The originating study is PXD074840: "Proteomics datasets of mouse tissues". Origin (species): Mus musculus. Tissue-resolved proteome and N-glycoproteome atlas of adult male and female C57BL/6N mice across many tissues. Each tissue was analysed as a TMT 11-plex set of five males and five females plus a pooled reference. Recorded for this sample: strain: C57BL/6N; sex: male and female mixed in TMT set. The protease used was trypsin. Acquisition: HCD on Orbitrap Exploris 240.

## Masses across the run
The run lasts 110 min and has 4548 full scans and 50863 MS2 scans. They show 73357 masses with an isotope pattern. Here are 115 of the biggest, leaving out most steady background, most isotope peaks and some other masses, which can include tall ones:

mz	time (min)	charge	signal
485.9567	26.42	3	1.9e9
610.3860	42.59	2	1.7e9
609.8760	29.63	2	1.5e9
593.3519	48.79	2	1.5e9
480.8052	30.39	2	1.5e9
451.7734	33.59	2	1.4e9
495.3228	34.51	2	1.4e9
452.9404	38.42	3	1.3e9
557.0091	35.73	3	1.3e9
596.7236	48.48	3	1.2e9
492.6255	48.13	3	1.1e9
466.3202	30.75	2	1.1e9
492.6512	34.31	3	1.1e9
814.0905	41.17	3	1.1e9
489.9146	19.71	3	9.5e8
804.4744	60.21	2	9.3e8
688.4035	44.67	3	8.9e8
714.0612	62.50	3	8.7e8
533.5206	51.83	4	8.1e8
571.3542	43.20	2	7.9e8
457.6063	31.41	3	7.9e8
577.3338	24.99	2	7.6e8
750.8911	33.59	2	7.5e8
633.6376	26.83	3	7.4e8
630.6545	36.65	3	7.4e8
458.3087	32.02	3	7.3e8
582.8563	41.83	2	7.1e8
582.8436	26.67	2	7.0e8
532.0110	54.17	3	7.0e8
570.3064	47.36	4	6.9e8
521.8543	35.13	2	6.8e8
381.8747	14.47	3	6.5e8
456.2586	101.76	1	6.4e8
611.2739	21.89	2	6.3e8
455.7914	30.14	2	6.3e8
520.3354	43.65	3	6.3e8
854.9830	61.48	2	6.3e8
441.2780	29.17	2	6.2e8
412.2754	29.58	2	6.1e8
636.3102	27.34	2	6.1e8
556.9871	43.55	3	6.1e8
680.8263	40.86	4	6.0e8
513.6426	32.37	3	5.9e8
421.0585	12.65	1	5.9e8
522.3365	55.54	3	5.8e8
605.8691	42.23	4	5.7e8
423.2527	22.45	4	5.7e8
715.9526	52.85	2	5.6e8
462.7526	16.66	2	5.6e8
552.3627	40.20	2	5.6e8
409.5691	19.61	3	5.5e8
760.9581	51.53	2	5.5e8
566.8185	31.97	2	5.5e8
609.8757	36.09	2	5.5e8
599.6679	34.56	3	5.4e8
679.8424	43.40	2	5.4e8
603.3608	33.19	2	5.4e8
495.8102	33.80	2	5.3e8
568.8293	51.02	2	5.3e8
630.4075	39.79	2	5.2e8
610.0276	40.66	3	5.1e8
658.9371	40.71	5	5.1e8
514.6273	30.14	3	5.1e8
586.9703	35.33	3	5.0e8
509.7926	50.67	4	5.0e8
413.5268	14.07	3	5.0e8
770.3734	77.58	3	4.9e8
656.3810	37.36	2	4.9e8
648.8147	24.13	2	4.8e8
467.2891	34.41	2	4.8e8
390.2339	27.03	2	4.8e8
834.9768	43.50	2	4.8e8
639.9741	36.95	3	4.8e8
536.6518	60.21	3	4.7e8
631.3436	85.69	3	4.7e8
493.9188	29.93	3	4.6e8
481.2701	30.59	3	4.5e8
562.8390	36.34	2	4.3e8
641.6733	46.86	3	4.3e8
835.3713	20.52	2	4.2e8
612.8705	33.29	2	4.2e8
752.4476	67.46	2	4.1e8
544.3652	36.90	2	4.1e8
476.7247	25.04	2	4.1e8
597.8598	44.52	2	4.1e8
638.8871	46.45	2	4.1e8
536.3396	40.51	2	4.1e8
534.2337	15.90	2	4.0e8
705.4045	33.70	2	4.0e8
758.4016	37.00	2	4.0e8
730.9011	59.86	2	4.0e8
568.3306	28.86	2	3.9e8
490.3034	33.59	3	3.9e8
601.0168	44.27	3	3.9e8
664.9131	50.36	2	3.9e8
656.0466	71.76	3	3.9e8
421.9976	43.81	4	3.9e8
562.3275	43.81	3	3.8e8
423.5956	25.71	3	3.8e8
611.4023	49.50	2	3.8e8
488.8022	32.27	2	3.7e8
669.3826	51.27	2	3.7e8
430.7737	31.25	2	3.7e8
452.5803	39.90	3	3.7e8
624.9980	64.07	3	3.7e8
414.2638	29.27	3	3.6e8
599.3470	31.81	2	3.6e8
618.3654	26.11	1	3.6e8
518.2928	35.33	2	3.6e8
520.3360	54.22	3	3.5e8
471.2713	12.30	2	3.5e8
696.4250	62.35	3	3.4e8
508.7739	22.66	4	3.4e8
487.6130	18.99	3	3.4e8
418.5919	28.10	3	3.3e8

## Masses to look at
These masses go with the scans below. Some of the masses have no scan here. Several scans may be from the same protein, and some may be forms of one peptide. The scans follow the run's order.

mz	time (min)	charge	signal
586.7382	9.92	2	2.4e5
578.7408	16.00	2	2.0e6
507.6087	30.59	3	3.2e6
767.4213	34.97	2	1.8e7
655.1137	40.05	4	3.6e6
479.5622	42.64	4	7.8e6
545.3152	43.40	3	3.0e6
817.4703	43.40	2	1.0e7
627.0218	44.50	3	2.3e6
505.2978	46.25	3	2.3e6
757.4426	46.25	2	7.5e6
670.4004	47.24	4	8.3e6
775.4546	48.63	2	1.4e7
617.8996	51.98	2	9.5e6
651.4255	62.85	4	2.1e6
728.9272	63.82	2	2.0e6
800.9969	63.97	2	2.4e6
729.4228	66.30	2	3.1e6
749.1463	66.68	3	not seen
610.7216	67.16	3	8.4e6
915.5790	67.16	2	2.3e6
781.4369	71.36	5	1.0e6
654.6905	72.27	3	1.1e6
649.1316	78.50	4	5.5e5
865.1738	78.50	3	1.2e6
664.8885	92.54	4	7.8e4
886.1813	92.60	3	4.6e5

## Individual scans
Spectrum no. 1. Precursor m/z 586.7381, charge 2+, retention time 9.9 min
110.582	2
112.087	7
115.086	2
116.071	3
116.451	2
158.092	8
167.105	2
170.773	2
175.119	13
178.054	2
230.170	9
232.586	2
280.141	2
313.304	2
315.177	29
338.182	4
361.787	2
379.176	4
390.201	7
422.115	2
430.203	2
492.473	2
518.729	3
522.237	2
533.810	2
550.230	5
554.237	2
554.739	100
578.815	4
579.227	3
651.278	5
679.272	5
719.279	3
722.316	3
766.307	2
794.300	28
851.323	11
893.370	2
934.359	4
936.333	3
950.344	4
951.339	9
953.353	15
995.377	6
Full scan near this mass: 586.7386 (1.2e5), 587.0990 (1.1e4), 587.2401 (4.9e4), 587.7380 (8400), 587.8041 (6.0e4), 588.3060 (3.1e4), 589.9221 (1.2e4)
Likeliest peptide: (tmt)-C(cam)C(cam)EDGM(ox)R, 98%
Source protein: Complement C3 (C3, P01027)
Assigned peaks: 112.087 is immonium R-NH3, 158.092 is y1-NH3, 175.119 is y1, 230.170 is whole tag, 315.177 is y3-CH4SO, 379.176 is y3, 390.201 is b1, 430.203 is y4-CH4SO, 522.237 is a2, 550.230 is b2, 554.739 is parent-CH4SO²⁺, 651.278 is a3, 679.272 is b3, 719.279 is y6-CH4SO, 766.307 is a4, 794.300 is b4, 851.323 is b5, 934.359 is b6-CH4SO

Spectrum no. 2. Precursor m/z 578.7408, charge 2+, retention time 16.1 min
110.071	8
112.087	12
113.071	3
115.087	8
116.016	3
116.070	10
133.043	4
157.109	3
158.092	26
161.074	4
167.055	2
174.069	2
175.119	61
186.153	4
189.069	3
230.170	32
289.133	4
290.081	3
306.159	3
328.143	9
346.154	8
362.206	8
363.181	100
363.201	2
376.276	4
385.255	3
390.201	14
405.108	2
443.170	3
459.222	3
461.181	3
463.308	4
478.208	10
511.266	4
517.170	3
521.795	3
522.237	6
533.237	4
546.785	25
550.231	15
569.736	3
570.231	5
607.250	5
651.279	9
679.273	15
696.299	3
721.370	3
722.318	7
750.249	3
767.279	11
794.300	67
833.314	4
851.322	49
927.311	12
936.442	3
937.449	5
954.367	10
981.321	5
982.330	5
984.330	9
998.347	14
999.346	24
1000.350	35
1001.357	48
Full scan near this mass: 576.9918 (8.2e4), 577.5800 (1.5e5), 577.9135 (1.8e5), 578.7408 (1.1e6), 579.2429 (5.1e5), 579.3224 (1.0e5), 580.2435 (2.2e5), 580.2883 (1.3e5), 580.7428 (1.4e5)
Relative to scan 1, the neutral mass is about 15.99 Da lighter. Recurring here: that scan's b1, b2, b3, b4, b5 and y1. Moved by the same mass: scan 1's y3 to 363.181.
Likeliest peptide: (tmt)-C(cam)C(cam)EDGMR, 99%
Source protein: Complement C3 (C3, P01027)
Assigned peaks: 112.087 is immonium R-NH3, 133.043 is immonium C(cam), 157.109 is y1-H2O, 158.092 is y1-NH3, 161.074 is internal GM-CO, 175.119 is y1, 189.069 is internal GM, 230.170 is whole tag, 289.133 is y2-NH3, 290.081 is internal C(cam)E, 306.159 is y2, 346.154 is y3-NH3, 362.206 is a1, 363.181 is y3, 390.201 is b1, 405.108 is internal C(cam)ED, 461.181 is y4-NH3, 478.208 is y4, 522.237 is a2, 550.231 is b2, 569.736 is parent-H2O²⁺, 570.231 is parent-NH3²⁺, 607.250 is y5, 651.279 is a3, 679.273 is b3, 750.249 is y6-NH3, 767.279 is y6, 794.300 is b4, 833.314 is b5-H2O, 851.322 is b5

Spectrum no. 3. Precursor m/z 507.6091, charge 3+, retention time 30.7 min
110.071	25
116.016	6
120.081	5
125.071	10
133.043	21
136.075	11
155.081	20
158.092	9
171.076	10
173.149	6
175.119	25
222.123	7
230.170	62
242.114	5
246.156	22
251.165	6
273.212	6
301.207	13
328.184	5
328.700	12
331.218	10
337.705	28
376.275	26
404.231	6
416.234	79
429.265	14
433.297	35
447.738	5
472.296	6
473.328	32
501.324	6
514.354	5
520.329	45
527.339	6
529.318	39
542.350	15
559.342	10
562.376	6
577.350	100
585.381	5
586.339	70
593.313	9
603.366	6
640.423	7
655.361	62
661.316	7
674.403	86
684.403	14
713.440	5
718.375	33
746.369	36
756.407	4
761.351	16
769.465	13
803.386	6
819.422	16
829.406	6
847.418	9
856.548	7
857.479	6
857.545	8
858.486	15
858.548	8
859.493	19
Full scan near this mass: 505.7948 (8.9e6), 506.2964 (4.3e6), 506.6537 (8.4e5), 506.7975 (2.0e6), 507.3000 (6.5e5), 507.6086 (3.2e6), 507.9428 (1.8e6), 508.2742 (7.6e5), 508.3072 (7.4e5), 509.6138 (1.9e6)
Likeliest peptide: (tmt)-ADIGC(cam)TPGSGK(tmt), 99%
Source protein: Complement C3 (C3, P01027)
Assigned peaks: 133.043 is immonium C(cam), 155.081 is internal PG, 230.170 is whole tag, 242.114 is internal PGS, 273.212 is a1, 301.207 is b1, 328.700 is y5-H2O²⁺, 337.705 is y5²⁺, 376.275 is y1, 416.234 is b2, 433.297 is y2, 501.324 is a3, 520.329 is y3, 529.318 is b3, 559.342 is y4-H2O, 577.350 is y4, 586.339 is b4, 674.403 is y5, 718.375 is a5, 746.369 is b5, 819.422 is a6, 829.406 is b6-H2O, 847.418 is b6

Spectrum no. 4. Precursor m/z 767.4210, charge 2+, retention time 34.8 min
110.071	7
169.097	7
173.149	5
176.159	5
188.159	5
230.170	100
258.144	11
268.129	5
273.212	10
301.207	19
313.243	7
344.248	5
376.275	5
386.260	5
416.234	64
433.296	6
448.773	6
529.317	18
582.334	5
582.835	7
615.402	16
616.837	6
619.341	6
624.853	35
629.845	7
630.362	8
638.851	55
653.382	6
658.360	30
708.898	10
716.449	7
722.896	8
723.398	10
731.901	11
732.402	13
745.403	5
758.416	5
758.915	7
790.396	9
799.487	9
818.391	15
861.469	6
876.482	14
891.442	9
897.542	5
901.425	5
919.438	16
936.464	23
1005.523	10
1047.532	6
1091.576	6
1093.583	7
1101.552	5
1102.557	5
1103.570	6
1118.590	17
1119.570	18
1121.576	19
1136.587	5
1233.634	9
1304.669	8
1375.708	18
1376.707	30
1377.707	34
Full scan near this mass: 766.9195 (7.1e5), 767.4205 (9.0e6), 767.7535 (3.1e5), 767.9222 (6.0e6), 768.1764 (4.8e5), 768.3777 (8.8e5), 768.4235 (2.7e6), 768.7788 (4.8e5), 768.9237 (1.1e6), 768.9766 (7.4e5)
Likeliest peptide: (tmt)-ADLEC(cam)TK(tmt)PAA, 99%
Source protein: Complement C3 (C3, P01027)
Assigned peaks: 230.170 is whole tag, 258.144 is y3, 273.212 is a1, 301.207 is b1, 416.234 is b2, 529.317 is b3, 615.402 is y4, 619.341 is internal C(cam)TK(tmt), 629.845 is b7-H2O²⁺, 630.362 is a4, 638.851 is b7²⁺, 658.360 is b4, 716.449 is y5, 722.896 is b9²⁺, 723.398 is b9²⁺ M+1, 758.416 is parent-H2O²⁺, 758.915 is parent-H2O²⁺ M+1, 790.396 is a5, 818.391 is b5, 876.482 is y6, 891.442 is a6, 901.425 is b6-H2O, 919.438 is b6, 1005.523 is y7, 1233.634 is y9

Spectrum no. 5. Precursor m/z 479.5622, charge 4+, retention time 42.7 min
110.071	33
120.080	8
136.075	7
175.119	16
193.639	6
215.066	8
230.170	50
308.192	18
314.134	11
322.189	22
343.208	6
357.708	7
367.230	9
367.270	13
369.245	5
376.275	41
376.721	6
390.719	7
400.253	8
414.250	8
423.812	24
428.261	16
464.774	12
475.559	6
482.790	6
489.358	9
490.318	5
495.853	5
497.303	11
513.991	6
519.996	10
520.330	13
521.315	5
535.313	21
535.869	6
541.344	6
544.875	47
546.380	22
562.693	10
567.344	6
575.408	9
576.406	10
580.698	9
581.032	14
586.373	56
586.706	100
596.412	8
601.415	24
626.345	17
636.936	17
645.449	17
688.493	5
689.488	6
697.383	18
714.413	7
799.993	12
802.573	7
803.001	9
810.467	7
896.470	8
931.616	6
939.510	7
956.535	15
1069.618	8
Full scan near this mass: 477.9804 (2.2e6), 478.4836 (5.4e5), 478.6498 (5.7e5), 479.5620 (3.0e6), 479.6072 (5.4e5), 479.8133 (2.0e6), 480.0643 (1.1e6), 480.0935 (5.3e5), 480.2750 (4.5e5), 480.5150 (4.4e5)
Likeliest peptide: (tmt)-RQEALELIK(tmt)K(tmt), 99%
Source protein: Complement C3 (C3, P01027)
Assigned peaks: 193.639 is b1²⁺, 230.170 is whole tag, 322.189 is b3²⁺, 357.708 is b4²⁺, 367.270 is y2²⁺, 376.275 is y1, 414.250 is b5²⁺, 423.812 is y3²⁺, 497.303 is b2-NH3, 513.991 is b9³⁺, 535.313 is b7²⁺, 535.869 is y5-H2O²⁺, 544.875 is y5²⁺, 601.415 is y6²⁺, 626.345 is b3-NH3, 636.936 is y7²⁺, 697.383 is b4-NH3, 714.413 is b4, 810.467 is b5-NH3, 939.510 is b6-NH3, 956.535 is b6, 1069.618 is b7

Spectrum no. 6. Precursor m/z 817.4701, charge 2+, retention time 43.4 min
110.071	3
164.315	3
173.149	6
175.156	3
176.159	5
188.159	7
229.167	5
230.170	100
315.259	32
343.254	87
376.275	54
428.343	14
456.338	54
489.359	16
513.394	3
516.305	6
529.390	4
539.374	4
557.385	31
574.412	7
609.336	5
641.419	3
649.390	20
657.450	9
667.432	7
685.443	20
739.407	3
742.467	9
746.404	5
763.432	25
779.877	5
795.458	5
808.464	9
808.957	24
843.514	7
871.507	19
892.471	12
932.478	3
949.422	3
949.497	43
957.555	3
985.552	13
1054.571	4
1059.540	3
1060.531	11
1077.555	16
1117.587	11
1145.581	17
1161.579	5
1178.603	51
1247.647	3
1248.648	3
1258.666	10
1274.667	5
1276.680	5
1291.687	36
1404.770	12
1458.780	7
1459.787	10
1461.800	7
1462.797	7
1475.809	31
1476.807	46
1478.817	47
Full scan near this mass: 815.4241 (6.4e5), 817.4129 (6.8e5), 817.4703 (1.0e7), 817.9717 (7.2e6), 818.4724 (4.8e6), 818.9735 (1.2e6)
Likeliest peptide: (tmt)-LITQGENC(cam)IK(tmt), 99%
Source protein: Complement C3 (C3, P01027)
Assigned peaks: 230.170 is whole tag, 315.259 is a1, 343.254 is b1, 376.275 is y1, 428.343 is a2, 456.338 is b2, 489.359 is y2, 529.390 is a3, 539.374 is b3-H2O, 557.385 is b3, 649.390 is y3, 657.450 is a4, 667.432 is b4-H2O, 685.443 is b4, 742.467 is b5, 746.404 is y4-NH3, 763.432 is y4, 808.464 is parent-H2O²⁺, 808.957 is parent-NH3²⁺, 843.514 is a6, 871.507 is b6, 892.471 is y5, 932.478 is y6-NH3, 949.497 is y6, 957.555 is a7, 985.552 is b7, 1059.540 is y7-H2O, 1060.531 is y7-NH3, 1077.555 is y7, 1117.587 is a8, 1145.581 is b8, 1161.579 is y8-NH3, 1178.603 is y8, 1258.666 is b9, 1274.667 is y9-NH3, 1291.687 is y9

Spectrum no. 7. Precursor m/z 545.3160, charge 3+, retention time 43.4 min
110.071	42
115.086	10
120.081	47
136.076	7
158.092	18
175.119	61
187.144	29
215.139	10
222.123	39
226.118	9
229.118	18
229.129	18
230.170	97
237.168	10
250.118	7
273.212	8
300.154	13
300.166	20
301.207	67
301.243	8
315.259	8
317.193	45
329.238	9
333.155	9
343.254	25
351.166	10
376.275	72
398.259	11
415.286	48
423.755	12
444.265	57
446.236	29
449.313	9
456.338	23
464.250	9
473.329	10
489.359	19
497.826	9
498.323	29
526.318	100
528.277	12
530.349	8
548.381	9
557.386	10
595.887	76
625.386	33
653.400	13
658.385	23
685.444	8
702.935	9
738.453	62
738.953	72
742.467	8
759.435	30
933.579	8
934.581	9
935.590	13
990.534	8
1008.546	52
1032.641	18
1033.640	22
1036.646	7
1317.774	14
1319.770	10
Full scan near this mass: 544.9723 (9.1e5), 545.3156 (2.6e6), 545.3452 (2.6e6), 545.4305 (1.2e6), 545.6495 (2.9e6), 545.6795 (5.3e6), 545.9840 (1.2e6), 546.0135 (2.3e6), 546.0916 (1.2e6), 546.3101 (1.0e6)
The same neutral mass as scan 6, at another charge and at about the same time. The peaks in common include that scan's b1, b2, b3, b4, b5, y1 and y2.
Likeliest peptide: (tmt)-LITQGENC(cam)IK(tmt), 90%
Source protein: Complement C3 (C3, P01027)
Assigned peaks: 230.170 is whole tag, 315.259 is a1, 343.254 is b1, 376.275 is y1, 456.338 is b2, 489.359 is y2, 557.386 is b3, 685.444 is b4, 742.467 is b5

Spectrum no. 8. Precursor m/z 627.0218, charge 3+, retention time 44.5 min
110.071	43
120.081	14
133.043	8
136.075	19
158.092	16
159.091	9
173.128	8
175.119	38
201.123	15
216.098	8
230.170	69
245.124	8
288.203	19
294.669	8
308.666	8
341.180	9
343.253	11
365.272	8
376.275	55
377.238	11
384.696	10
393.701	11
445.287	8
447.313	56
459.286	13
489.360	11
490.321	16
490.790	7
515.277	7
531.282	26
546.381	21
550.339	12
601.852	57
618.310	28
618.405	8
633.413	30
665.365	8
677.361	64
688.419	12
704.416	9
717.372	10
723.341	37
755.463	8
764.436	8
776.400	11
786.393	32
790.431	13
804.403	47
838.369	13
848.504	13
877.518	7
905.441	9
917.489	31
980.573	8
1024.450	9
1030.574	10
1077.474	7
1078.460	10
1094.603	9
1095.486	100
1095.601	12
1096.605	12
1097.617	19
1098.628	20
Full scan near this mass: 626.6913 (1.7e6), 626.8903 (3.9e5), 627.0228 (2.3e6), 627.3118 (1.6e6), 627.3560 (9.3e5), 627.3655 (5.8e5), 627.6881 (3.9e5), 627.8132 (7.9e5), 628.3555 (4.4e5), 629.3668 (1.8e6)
Likeliest peptide: (tmt)-K(tmt)GIC(cam)VADPYEIR, 90%
Source protein: Complement C3 (C3, P01027)
Assigned peaks: 133.043 is immonium C(cam), 136.075 is immonium Y, 158.092 is y1-NH3, 175.119 is y1, 230.170 is whole tag, 288.203 is y2, 459.286 is b4²⁺, 601.852 is b7²⁺, 618.310 is y10²⁺, 677.361 is y5

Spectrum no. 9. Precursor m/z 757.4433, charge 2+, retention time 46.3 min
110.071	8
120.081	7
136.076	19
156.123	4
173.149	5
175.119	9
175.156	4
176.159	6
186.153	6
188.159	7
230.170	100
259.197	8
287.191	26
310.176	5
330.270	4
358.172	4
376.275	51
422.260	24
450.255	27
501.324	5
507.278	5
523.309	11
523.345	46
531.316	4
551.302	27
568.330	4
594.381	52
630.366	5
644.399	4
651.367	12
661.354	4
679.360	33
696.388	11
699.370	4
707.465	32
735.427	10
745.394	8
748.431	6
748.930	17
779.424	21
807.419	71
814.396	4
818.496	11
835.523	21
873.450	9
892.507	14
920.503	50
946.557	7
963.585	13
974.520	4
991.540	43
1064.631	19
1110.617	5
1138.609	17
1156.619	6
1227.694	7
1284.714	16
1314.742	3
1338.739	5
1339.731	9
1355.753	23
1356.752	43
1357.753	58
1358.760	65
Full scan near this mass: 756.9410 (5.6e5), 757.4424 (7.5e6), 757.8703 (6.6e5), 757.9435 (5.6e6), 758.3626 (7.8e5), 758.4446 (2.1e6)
Likeliest peptide: (tmt)-GYTQQLAFK(tmt), 99%
Source protein: Complement C3 (C3, P01027)
Assigned peaks: 120.081 is immonium F, 136.076 is immonium Y, 230.170 is whole tag, 259.197 is a1, 287.191 is b1, 358.172 is internal TQQ, 376.275 is y1, 422.260 is a2, 450.255 is b2, 523.309 is a3, 523.345 is y2, 551.302 is b3, 594.381 is y3, 651.367 is a4, 661.354 is b4-H2O, 679.360 is b4, 707.465 is y4, 748.431 is parent-H2O²⁺, 748.930 is parent-NH3²⁺, 779.424 is a5, 807.419 is b5, 818.496 is y5-NH3, 835.523 is y5, 892.507 is a6, 920.503 is b6, 946.557 is y6-NH3, 963.585 is y6, 974.520 is b7-NH3, 991.540 is b7, 1064.631 is y7, 1110.617 is a8, 1138.609 is b8, 1227.694 is y8

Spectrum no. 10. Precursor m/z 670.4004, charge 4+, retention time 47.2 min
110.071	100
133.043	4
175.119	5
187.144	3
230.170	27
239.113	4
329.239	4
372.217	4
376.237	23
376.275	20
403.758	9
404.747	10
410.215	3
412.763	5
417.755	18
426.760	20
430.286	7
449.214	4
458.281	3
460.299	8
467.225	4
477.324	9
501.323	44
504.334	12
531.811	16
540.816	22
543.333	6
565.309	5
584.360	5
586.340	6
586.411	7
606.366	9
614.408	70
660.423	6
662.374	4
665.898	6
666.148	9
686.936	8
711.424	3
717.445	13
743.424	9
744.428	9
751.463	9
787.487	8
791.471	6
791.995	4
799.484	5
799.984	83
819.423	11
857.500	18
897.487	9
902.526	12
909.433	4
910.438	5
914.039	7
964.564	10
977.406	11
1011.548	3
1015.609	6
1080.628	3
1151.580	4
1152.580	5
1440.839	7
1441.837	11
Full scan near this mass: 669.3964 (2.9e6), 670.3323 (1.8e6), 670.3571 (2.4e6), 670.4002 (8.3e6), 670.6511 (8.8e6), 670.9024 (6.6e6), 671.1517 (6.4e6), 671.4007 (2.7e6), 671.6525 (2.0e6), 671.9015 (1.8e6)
Likeliest peptide: (tmt)-TVAIHTLDPEK(tmt)LGQGGVQK(tmt), 98%
Source protein: Complement C3 (C3, P01027)
Assigned peaks: 110.071 is immonium H, 230.170 is whole tag, 239.113 is internal HT, 376.237 is b5²⁺, 376.275 is y1, 417.755 is b6-H2O²⁺, 426.760 is b6²⁺, 430.286 is b2, 467.225 is internal HTLD, 501.323 is b3, 504.334 is y2, 531.811 is b8-H2O²⁺, 540.816 is b8²⁺, 584.360 is internal PEK(tmt), 586.411 is a4, 614.408 is b4, 660.423 is y4, 665.898 is parent-H2O⁴⁺, 666.148 is parent-NH3⁴⁺, 686.936 is y9²⁺, 717.445 is y5, 751.463 is b5, 791.471 is y11-NH3²⁺, 799.984 is y11²⁺, 857.500 is y12²⁺, 902.526 is y7, 914.039 is y13²⁺, 964.564 is y14²⁺, 1015.609 is y8, 1080.628 is b8
Another precursor seems to contribute: (tmt)-AFVDSC(cam)LQLHETK(tmt), charge 3, m/z 669.36; its peaks: 477.324 is y2, 606.366 is y3, 662.374 is b4, 743.424 is y4, 909.433 is b6

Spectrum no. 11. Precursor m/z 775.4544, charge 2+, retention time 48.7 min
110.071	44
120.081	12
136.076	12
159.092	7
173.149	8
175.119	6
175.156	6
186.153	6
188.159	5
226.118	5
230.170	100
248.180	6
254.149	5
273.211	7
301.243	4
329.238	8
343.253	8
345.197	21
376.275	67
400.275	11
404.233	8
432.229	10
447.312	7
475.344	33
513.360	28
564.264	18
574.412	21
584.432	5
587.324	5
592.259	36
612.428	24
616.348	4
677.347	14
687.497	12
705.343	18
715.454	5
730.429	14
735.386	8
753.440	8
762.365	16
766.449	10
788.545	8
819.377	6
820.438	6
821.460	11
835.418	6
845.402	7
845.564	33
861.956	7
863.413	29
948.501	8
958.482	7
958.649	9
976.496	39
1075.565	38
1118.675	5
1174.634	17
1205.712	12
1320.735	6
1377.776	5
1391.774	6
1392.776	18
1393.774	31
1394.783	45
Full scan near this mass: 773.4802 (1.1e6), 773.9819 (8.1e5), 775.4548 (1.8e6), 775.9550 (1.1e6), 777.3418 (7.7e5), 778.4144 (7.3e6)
Likeliest peptide: (tmt)-DSC(cam)IGTLVVK(tmt), 99%
Source protein: Complement C3 (C3, P01027)
Assigned peaks: 230.170 is whole tag, 345.197 is b1, 376.275 is y1, 404.233 is a2, 432.229 is b2, 475.344 is y2, 564.264 is a3, 574.412 is y3, 592.259 is b3, 677.347 is a4, 687.497 is y4, 705.343 is b4, 762.365 is b5, 766.449 is parent-H2O²⁺, 788.545 is y5, 835.418 is a6, 845.402 is b6-H2O, 845.564 is y6, 863.413 is b6, 948.501 is a7, 958.482 is b7-H2O, 958.649 is y7, 976.496 is b7, 1075.565 is b8, 1118.675 is y8, 1174.634 is b9, 1205.712 is y9

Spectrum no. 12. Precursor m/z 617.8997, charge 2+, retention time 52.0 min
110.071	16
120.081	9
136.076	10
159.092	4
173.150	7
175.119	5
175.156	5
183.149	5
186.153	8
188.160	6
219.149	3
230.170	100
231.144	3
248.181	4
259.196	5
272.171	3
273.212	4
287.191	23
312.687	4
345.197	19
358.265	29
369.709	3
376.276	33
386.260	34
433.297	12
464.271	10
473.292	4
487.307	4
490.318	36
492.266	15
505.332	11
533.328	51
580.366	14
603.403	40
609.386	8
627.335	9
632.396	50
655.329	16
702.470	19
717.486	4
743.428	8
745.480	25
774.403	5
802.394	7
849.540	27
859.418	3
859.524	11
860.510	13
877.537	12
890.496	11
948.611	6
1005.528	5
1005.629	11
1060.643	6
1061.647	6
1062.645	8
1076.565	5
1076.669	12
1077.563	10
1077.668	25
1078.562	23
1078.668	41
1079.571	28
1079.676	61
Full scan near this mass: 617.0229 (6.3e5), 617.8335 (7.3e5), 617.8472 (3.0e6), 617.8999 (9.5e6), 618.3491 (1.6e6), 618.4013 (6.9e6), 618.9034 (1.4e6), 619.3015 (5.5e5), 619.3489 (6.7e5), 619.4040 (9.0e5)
Likeliest peptide: (tmt)-GVFVLNK(tmt), 99%
Source protein: Complement C3 (C3, P01027)
Assigned peaks: 120.081 is immonium F, 230.170 is whole tag, 259.196 is a1, 287.191 is b1, 358.265 is a2, 376.276 is y1, 386.260 is b2, 473.292 is y2-NH3, 490.318 is y2, 505.332 is a3, 533.328 is b3, 603.403 is y3, 609.386 is parent-NH3²⁺, 632.396 is b4, 702.470 is y4, 717.486 is a5, 745.480 is b5, 849.540 is y5, 859.524 is b6, 948.611 is y6

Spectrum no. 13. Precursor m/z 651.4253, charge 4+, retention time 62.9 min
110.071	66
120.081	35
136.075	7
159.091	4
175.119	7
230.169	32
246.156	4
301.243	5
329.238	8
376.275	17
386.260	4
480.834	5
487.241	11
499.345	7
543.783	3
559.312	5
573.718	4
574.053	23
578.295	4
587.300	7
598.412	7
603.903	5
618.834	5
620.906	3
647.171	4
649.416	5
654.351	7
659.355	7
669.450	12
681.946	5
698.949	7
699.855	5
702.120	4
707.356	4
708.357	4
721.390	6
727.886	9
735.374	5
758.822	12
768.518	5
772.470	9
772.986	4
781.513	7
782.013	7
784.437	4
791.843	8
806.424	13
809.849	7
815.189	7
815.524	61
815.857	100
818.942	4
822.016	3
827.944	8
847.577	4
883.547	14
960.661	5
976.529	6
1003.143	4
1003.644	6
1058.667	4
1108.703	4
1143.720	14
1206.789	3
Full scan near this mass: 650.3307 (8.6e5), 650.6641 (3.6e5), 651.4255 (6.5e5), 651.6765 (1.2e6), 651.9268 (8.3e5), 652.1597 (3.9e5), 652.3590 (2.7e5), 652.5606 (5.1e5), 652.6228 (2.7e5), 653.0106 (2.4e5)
Likeliest peptide: (tmt)-VGLVAVDK(tmt)GVFVLNK(tmt)K(tmt), 99%
Source protein: Complement C3 (C3, P01027)
Assigned peaks: 120.081 is immonium F, 230.169 is whole tag, 301.243 is a1, 329.238 is b1, 376.275 is y1, 386.260 is b2, 480.834 is y4²⁺, 499.345 is b3, 574.053 is y9³⁺, 598.412 is b4, 603.903 is y6²⁺, 620.906 is b8²⁺, 647.171 is parent-NH3⁴⁺, 649.416 is b9²⁺, 669.450 is b5, 681.946 is y8²⁺, 698.949 is b10²⁺, 702.120 is y13³⁺, 758.822 is y15³⁺, 768.518 is b6, 822.016 is b12²⁺, 847.577 is y3, 883.547 is b7, 960.661 is y4, 1003.143 is y12²⁺, 1003.644 is y12²⁺ M+1, 1206.789 is y6

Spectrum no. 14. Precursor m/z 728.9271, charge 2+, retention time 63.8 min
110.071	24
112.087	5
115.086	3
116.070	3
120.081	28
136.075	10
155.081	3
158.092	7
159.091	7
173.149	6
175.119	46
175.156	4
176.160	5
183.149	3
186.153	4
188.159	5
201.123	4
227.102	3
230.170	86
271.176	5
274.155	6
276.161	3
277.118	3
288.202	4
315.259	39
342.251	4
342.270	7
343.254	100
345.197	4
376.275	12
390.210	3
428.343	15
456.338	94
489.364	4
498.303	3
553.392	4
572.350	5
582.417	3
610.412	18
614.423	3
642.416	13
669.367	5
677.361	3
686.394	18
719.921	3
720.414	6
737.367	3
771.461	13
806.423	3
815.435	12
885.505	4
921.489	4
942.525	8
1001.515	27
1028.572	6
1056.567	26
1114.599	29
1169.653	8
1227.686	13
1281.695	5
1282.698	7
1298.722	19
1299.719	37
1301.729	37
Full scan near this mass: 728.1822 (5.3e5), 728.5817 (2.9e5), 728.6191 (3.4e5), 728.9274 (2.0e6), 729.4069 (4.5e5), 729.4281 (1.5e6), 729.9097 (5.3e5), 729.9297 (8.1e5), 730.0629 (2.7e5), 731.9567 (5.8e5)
Likeliest peptide: (tmt)-LLWENGNLLR, 99%
Source protein: Complement C3 (C3, P01027)
Assigned peaks: 112.087 is immonium R-NH3, 158.092 is y1-NH3, 159.091 is immonium W, 175.119 is y1, 230.170 is whole tag, 271.176 is y2-NH3, 288.202 is y2, 315.259 is a1, 343.254 is b1, 428.343 is a2, 456.338 is b2, 498.303 is y4-NH3, 572.350 is y5, 614.423 is a3, 642.416 is b3, 669.367 is y6-NH3, 686.394 is y6, 719.921 is parent-H2O²⁺, 720.414 is parent-NH3²⁺, 771.461 is b4, 815.435 is y7, 885.505 is b5, 942.525 is b6, 1001.515 is y8, 1028.572 is a7, 1056.567 is b7, 1114.599 is y9, 1169.653 is b8

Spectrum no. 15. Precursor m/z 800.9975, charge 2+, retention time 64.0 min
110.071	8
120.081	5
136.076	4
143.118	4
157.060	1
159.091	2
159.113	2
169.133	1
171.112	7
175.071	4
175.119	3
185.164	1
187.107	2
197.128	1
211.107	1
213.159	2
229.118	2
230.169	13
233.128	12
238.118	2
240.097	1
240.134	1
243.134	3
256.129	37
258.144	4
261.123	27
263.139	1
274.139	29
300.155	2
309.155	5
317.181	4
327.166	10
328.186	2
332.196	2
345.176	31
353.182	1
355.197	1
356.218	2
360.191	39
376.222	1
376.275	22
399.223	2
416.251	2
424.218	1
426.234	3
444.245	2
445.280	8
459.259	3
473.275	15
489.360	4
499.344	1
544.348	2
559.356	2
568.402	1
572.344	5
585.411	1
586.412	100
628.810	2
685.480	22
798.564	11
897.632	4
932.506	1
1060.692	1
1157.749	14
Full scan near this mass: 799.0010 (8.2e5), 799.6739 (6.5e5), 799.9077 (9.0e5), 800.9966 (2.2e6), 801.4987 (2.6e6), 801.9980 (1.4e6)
Likeliest peptide: SSVAVPYVIVPLK(tmt), 99%
Source protein: Complement C3 (C3, P01027)
Assigned peaks: 136.076 is immonium Y, 143.118 is internal VA-CO, 157.060 is b2-H2O, 159.113 is internal SV-CO, 169.133 is internal VP-CO, 171.112 is internal VA, 175.071 is b2, 185.164 is internal VI-CO, 187.107 is internal SV, 197.128 is internal VP, 213.159 is internal VI, 230.169 is whole tag, 233.128 is internal PY-CO, 240.134 is internal SVA-H2O, 256.129 is b3-H2O, 258.144 is internal SVA, 261.123 is internal PY, 263.139 is internal YV, 274.139 is b3, 317.181 is a4, 327.166 is b4-H2O, 345.176 is b4, 360.191 is internal VPY, 376.222 is internal YVI, 376.275 is y1, 416.251 is a5, 426.234 is b5-H2O, 444.245 is b5, 459.259 is internal VPYV, 473.275 is internal PYVI, 489.360 is y2, 568.402 is y3-H2O, 572.344 is internal PYVIV, 586.412 is y3, 685.480 is y4, 798.564 is y5, 897.632 is y6, 1060.692 is y7, 1157.749 is y8

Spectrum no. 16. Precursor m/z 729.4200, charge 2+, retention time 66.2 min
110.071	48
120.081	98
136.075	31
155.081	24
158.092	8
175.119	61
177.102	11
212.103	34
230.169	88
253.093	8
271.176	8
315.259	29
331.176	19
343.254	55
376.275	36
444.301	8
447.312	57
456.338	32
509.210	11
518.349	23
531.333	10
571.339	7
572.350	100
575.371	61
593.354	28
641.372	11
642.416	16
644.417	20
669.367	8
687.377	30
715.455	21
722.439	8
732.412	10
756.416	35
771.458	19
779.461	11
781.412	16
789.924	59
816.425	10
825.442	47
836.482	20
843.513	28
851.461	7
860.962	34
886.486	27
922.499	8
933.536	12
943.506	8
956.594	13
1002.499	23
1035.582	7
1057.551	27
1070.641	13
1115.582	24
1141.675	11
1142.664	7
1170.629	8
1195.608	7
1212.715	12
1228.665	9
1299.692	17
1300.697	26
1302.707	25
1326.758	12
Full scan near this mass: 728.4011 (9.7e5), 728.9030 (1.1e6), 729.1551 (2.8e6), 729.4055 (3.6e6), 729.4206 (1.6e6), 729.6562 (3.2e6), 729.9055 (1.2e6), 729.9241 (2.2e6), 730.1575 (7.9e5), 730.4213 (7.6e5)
Relative to scan 14, this peptide measures about 0.99 Da heavier. Recurring here: scan 14's b1, b2, b3, b4, y1 and y5. Moved by the same mass: scan 14's b5 to 886.486, b6 to 943.506, b7 to 1057.551, b8 to 1170.629, y6 to 687.377.
Likeliest peptide: (tmt)-LLWEN(deam)GNLLR, 99%
Source protein: Complement C3 (C3, P01027)
Assigned peaks: 158.092 is y1-NH3, 175.119 is y1, 230.169 is whole tag, 271.176 is y2-NH3, 315.259 is a1, 343.254 is b1, 456.338 is b2, 572.350 is y5, 642.416 is b3, 687.377 is y6, 771.458 is b4, 816.425 is y7, 886.486 is b5, 943.506 is b6, 1002.499 is y8, 1057.551 is b7, 1115.582 is y9, 1170.629 is b8

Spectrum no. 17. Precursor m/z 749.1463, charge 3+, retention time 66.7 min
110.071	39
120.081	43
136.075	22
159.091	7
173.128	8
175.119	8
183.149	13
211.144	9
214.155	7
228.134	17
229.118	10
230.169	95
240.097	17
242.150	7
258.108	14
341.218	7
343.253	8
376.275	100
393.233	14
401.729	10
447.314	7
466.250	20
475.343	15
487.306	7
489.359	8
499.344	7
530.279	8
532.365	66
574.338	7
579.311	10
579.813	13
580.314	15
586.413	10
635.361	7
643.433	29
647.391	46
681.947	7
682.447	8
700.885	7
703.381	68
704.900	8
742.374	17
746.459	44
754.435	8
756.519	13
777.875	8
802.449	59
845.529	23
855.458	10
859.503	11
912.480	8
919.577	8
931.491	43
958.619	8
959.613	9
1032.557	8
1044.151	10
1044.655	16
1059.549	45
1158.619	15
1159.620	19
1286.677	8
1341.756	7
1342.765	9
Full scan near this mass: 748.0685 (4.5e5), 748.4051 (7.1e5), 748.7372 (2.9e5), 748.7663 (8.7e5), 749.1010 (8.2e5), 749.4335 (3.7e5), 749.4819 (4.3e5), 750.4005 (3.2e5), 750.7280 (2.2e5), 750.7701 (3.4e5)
Likeliest peptide: (tmt)-VGLVAVDK(tmt)GVFVLNK(tmt), 60% or other, 40%
Source protein: Complement C3 (C3, P01027), if the peptide is right
Assigned peaks: 120.081 is immonium F, 230.169 is whole tag, 376.275 is y1, 499.344 is b3, 681.947 is y8²⁺, 682.447 is y8²⁺ M+1

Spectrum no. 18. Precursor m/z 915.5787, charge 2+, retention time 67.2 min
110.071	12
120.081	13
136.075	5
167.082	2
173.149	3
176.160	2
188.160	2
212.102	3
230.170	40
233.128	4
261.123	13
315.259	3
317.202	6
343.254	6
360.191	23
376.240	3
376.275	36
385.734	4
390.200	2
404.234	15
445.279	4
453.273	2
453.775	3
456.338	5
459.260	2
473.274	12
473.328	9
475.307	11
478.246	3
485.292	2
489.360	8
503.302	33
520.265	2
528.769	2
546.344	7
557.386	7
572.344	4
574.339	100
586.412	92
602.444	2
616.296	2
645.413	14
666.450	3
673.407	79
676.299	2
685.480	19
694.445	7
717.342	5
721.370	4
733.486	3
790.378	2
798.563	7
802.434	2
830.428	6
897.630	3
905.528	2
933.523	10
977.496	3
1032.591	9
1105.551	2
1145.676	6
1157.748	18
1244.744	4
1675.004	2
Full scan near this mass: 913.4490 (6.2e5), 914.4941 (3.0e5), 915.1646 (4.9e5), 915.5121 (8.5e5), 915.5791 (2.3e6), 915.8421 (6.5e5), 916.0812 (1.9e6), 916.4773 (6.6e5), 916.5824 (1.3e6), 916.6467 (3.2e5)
Against scan 15, the neutral mass is about 229.16 Da heavier. The peaks in common include that scan's y1, y2, y3, y4, y5, y6 and y8. Shifted by that mass: that scan's b2 to 404.234, b3 to 503.302, b4 to 574.339, b5 to 673.407.
Likeliest peptide: (tmt)-SSVAVPYVIVPLK(tmt), 99%
Source protein: Complement C3 (C3, P01027)
Assigned peaks: 136.075 is immonium Y, 230.170 is whole tag, 233.128 is internal PY-CO, 261.123 is internal PY, 317.202 is b1, 360.191 is internal VPY, 376.240 is a2, 376.275 is y1, 404.234 is b2, 459.260 is internal VPYV, 473.274 is internal PYVI, 475.307 is a3, 485.292 is b3-H2O, 489.360 is y2, 503.302 is b3, 546.344 is a4, 572.344 is internal PYVIV, 574.339 is b4, 586.412 is y3, 645.413 is a5, 673.407 is b5, 685.480 is y4, 798.563 is y5, 897.630 is y6, 905.528 is a7, 933.523 is b7, 1032.591 is b8, 1145.676 is b9, 1157.748 is y8, 1244.744 is b10
Another precursor seems to contribute: (tmt)-C(cam)PETLFQPSFIGMESAGIHETTYNSIM(ox)K(tmt), charge 4, m/z 916.45; its peaks: 616.296 is b3, 717.342 is b4, 830.428 is b5, 977.496 is b6, 1105.551 is b7

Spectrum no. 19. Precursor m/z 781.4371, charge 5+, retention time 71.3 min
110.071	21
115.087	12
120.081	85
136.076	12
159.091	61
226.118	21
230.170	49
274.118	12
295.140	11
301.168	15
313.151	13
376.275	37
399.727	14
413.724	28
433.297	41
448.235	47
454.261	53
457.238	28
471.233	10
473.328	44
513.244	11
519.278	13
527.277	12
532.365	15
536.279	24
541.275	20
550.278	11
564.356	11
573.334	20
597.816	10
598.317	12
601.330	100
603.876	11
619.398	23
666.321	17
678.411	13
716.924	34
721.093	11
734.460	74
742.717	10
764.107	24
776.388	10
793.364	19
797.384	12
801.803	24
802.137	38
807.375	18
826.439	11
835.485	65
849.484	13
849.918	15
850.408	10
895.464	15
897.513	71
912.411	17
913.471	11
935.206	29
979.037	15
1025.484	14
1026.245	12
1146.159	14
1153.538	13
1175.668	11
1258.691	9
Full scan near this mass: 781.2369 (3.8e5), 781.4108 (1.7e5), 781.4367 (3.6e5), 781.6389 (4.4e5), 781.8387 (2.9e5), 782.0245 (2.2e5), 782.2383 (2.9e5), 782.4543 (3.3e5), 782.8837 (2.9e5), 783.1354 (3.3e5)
Likeliest peptide: (tmt)-SHFPQSWLWTIEELK(tmt)EPEK(tmt)N(deam)GISTK(tmt) selected as M+1, 80% or other, 20%
Source protein: Complement C3 (C3, P01027), if the peptide is right
Assigned peaks: 110.071 is immonium H, 120.081 is immonium F, 159.091 is immonium W, 226.118 is internal PQ, 230.170 is whole tag, 274.118 is internal SW, 295.140 is internal PQS-H2O, 301.168 is b3²⁺, 313.151 is internal PQS, 376.275 is y1, 413.724 is b5²⁺, 448.235 is b6-H2O²⁺, 454.261 is b2, 457.238 is b6²⁺, 541.275 is b7-H2O²⁺, 550.278 is b7²⁺, 564.356 is y3, 573.334 is a3, 597.816 is b8-H2O²⁺, 598.317 is b8-H2O²⁺ M+1, 601.330 is b3, 603.876 is y7²⁺, 716.924 is y9²⁺, 721.093 is y13³⁺, 734.460 is y5, 764.107 is y14³⁺, 801.803 is y15³⁺, 802.137 is y15³⁺ M+1, 826.439 is b5, 835.485 is y16³⁺, 849.484 is y6, 895.464 is b6-H2O, 897.513 is y17³⁺, 913.471 is b6, 935.206 is y18³⁺, 1026.245 is y20³⁺

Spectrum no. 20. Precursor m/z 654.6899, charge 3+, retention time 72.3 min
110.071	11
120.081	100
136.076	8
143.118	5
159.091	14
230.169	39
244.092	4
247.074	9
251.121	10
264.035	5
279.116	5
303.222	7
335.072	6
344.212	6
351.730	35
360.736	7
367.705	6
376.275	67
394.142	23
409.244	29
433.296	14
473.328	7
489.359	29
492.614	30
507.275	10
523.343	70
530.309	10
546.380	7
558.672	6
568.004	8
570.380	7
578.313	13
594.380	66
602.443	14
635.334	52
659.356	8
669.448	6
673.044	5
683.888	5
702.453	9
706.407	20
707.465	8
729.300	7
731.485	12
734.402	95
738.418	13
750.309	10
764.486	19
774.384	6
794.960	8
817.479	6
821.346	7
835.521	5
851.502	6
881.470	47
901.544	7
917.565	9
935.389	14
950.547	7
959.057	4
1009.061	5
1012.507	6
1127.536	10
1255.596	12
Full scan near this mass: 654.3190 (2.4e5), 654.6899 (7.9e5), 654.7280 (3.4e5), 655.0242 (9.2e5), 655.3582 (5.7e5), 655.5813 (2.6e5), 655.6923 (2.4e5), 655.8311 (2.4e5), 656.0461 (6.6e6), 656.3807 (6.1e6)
Likeliest peptide: (tmt)-NYAGVFMDAGLAFK(tmt), 99%
Source protein: Complement C3 (C3, P01027)
Assigned peaks: 120.081 is immonium F, 136.076 is immonium Y, 230.169 is whole tag, 244.092 is internal DAG, 247.074 is internal MD, 251.121 is internal FM-CO, 279.116 is internal FM, 344.212 is b1, 376.275 is y1, 394.142 is internal FMD, 507.275 is b2, 523.343 is y2, 578.313 is b3, 594.380 is y3, 635.334 is b4, 706.407 is a5, 707.465 is y4, 734.402 is b5, 764.486 is y5, 835.521 is y6, 881.470 is b6, 950.547 is y7, 1012.507 is b7, 1127.536 is b8, 1255.596 is b10

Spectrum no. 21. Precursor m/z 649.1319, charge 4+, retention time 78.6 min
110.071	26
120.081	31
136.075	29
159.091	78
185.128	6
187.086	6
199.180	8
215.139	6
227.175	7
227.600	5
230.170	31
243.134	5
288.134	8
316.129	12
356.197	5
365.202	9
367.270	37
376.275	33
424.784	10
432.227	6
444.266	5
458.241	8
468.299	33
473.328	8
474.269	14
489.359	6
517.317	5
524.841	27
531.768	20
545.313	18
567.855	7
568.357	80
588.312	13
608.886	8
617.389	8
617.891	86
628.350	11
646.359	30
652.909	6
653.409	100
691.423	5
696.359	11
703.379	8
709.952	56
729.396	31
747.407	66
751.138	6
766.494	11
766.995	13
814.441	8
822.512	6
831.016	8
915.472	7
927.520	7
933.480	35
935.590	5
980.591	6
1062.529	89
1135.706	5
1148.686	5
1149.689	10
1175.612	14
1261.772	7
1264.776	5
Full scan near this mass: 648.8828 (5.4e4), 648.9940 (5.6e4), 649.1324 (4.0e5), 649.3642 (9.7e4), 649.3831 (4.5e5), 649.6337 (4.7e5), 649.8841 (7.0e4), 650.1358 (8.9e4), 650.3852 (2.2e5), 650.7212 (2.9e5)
Likeliest peptide: (tmt)-DSITTWEILAVSLSDK(tmt)K(tmt), 99%
Source protein: Complement C3 (C3, P01027)
Assigned peaks: 159.091 is immonium W, 185.128 is internal LA, 199.180 is internal IL-CO, 215.139 is internal IT, 227.175 is internal IL, 230.170 is whole tag, 243.134 is internal EI, 288.134 is internal TW, 316.129 is internal WE, 367.270 is y2²⁺, 376.275 is y1, 424.784 is y3²⁺, 432.227 is b2, 468.299 is y4²⁺, 517.317 is a3, 524.841 is y5²⁺, 545.313 is b3, 568.357 is y6²⁺, 608.886 is y7-H2O²⁺, 617.891 is y7²⁺, 628.350 is b4-H2O, 646.359 is b4, 653.409 is y8²⁺, 709.952 is y9²⁺, 729.396 is b5-H2O, 747.407 is b5, 766.494 is y10²⁺, 766.995 is y10²⁺ M+1, 831.016 is y11²⁺, 915.472 is b6-H2O, 933.480 is b6, 935.590 is y4, 1062.529 is b7, 1135.706 is y6, 1175.612 is b8

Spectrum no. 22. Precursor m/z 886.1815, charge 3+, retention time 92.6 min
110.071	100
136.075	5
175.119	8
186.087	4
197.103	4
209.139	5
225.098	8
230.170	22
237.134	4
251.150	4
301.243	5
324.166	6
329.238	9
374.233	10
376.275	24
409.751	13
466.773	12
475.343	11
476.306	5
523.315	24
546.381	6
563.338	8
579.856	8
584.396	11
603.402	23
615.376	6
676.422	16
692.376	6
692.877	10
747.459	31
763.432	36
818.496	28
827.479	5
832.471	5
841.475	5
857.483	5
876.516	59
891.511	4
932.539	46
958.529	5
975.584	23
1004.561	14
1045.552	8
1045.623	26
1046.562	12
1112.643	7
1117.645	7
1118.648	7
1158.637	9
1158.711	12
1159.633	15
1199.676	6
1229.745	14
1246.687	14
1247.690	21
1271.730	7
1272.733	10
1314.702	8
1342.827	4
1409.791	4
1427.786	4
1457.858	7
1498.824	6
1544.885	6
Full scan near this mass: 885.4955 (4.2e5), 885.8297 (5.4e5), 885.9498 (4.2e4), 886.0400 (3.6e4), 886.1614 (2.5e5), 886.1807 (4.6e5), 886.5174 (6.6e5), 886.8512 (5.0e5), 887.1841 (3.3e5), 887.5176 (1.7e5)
Likeliest peptide: (tmt)-VFSLAANLIAIDSHVLC(cam)GAVK(tmt), 99%
Source protein: Complement C3 (C3, P01027)
Assigned peaks: 110.071 is immonium H, 186.087 is internal AN, 197.103 is internal SH-CO, 209.139 is internal HV-CO, 225.098 is internal SH, 230.170 is whole tag, 237.134 is internal HV, 301.243 is a1, 324.166 is internal SHV, 329.238 is b1, 376.275 is y1, 475.343 is y2, 476.306 is b2, 546.381 is y3, 563.338 is b3, 603.402 is y4, 676.422 is b4, 747.459 is b5, 763.432 is y5, 818.496 is b6, 832.471 is b14-H2O²⁺, 841.475 is b14²⁺, 876.516 is y6, 932.539 is b7, 975.584 is y7, 1045.623 is b8, 1112.643 is y8, 1158.711 is b9, 1199.676 is y9, 1229.745 is b10, 1314.702 is y10, 1342.827 is b11, 1427.786 is y11, 1457.858 is b12, 1498.824 is y12, 1544.885 is b13
Another precursor seems to contribute: (tmt)-LLQYADALEHLLSTGQGVVLER, charge 3, m/z 885.49; its peaks: 175.119 is y1, 584.396 is b3, 857.483 is y8, 958.529 is y9, 1004.561 is b7, 1117.645 is b8, 1246.687 is b9, 1271.730 is y12

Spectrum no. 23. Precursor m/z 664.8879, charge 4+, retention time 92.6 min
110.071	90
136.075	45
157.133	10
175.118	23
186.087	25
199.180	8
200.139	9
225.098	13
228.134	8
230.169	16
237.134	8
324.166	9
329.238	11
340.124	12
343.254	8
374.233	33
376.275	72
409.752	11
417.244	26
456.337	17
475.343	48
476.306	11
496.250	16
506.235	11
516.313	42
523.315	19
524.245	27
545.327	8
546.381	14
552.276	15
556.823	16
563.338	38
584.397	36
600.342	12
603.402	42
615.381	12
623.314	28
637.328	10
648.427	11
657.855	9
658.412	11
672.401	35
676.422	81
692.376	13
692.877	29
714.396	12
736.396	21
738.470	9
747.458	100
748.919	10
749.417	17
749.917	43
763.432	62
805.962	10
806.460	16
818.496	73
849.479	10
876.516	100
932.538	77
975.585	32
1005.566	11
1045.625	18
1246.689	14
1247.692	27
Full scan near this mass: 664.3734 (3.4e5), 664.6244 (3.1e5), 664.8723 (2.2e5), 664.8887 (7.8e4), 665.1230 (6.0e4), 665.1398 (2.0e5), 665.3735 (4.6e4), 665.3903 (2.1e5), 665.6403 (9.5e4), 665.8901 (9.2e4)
Same neutral mass as scan 22, at another charge and at about the same time. Recurring here: scan 22's b8, y1, y2, y3, y4, y5, y6 and y7.
Likeliest peptide: (tmt)-VFSLAANLIAIDSHVLC(cam)GAVK(tmt), 99%
Source protein: Complement C3 (C3, P01027)
Assigned peaks: 110.071 is immonium H, 186.087 is internal AN, 200.139 is internal NL-CO, 225.098 is internal SH, 228.134 is internal NL, 230.169 is whole tag, 237.134 is internal HV, 324.166 is internal SHV, 329.238 is b1, 340.124 is internal DSH, 376.275 is y1, 475.343 is y2, 476.306 is b2, 545.327 is b3-H2O, 546.381 is y3, 556.823 is y8²⁺, 563.338 is b3, 600.342 is y9²⁺, 603.402 is y4, 648.427 is a4, 657.855 is y10²⁺, 658.412 is b4-H2O, 676.422 is b4, 714.396 is y11²⁺, 747.458 is b5, 749.917 is y12²⁺, 763.432 is y5, 806.460 is y13²⁺, 818.496 is b6, 876.516 is y6, 932.538 is b7, 975.585 is y7, 1045.625 is b8

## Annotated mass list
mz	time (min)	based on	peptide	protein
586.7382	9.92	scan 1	(tmt)-C(cam)C(cam)EDGM(ox)R	C3
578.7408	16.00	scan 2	(tmt)-C(cam)C(cam)EDGMR	C3
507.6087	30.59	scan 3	(tmt)-ADIGC(cam)TPGSGK(tmt)	C3
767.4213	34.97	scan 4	(tmt)-ADLEC(cam)TK(tmt)PAA	C3
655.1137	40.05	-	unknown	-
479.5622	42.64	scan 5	(tmt)-RQEALELIK(tmt)K(tmt)	C3
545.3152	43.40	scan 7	(tmt)-LITQGENC(cam)IK(tmt)	C3
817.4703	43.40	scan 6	(tmt)-LITQGENC(cam)IK(tmt)	C3
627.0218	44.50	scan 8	(tmt)-K(tmt)GIC(cam)VADPYEIR	C3
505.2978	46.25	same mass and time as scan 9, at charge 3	(tmt)-GYTQQLAFK(tmt)	C3
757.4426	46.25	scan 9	(tmt)-GYTQQLAFK(tmt)	C3
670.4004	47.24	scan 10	(tmt)-TVAIHTLDPEK(tmt)LGQGGVQK(tmt)	C3
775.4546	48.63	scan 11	(tmt)-DSC(cam)IGTLVVK(tmt)	C3
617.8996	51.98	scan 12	(tmt)-GVFVLNK(tmt)	C3
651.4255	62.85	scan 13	(tmt)-VGLVAVDK(tmt)GVFVLNK(tmt)K(tmt)	C3
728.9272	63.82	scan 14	(tmt)-LLWENGNLLR	C3
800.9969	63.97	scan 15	SSVAVPYVIVPLK(tmt)	C3
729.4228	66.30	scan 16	(tmt)-LLWEN(deam)GNLLR	C3
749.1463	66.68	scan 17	(tmt)-VGLVAVDK(tmt)GVFVLNK(tmt) (uncertain)	C3, if the peptide is right
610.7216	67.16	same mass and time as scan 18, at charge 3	(tmt)-SSVAVPYVIVPLK(tmt)	C3
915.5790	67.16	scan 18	(tmt)-SSVAVPYVIVPLK(tmt)	C3
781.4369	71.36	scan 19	(tmt)-SHFPQSWLWTIEELK(tmt)EPEK(tmt)N(deam)GISTK(tmt) selected as M+1 (uncertain)	C3, if the peptide is right
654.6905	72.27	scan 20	(tmt)-NYAGVFMDAGLAFK(tmt)	C3
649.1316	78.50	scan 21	(tmt)-DSITTWEILAVSLSDK(tmt)K(tmt)	C3
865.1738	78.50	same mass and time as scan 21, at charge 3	(tmt)-DSITTWEILAVSLSDK(tmt)K(tmt)	C3
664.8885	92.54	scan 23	(tmt)-VFSLAANLIAIDSHVLC(cam)GAVK(tmt)	C3
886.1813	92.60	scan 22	(tmt)-VFSLAANLIAIDSHVLC(cam)GAVK(tmt)	C3

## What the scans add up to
- Scans 1, 2, 3, 4, 5, 6, 7, 8, 9, 10, 11, 12, 13, 14, 15, 16, 18, 20, 21, 22 and 23: 16 peptides of Complement C3 (C3, P01027). These scans cover residues 557-566, 592-607, 622-646, 657-666, 693-699, 713-722, 797-824, 892-904, 941-959, 1042-1060, 1085-1105 and 1311-1320 of its 1663 residues. Scans 17 and 19 may belong here too.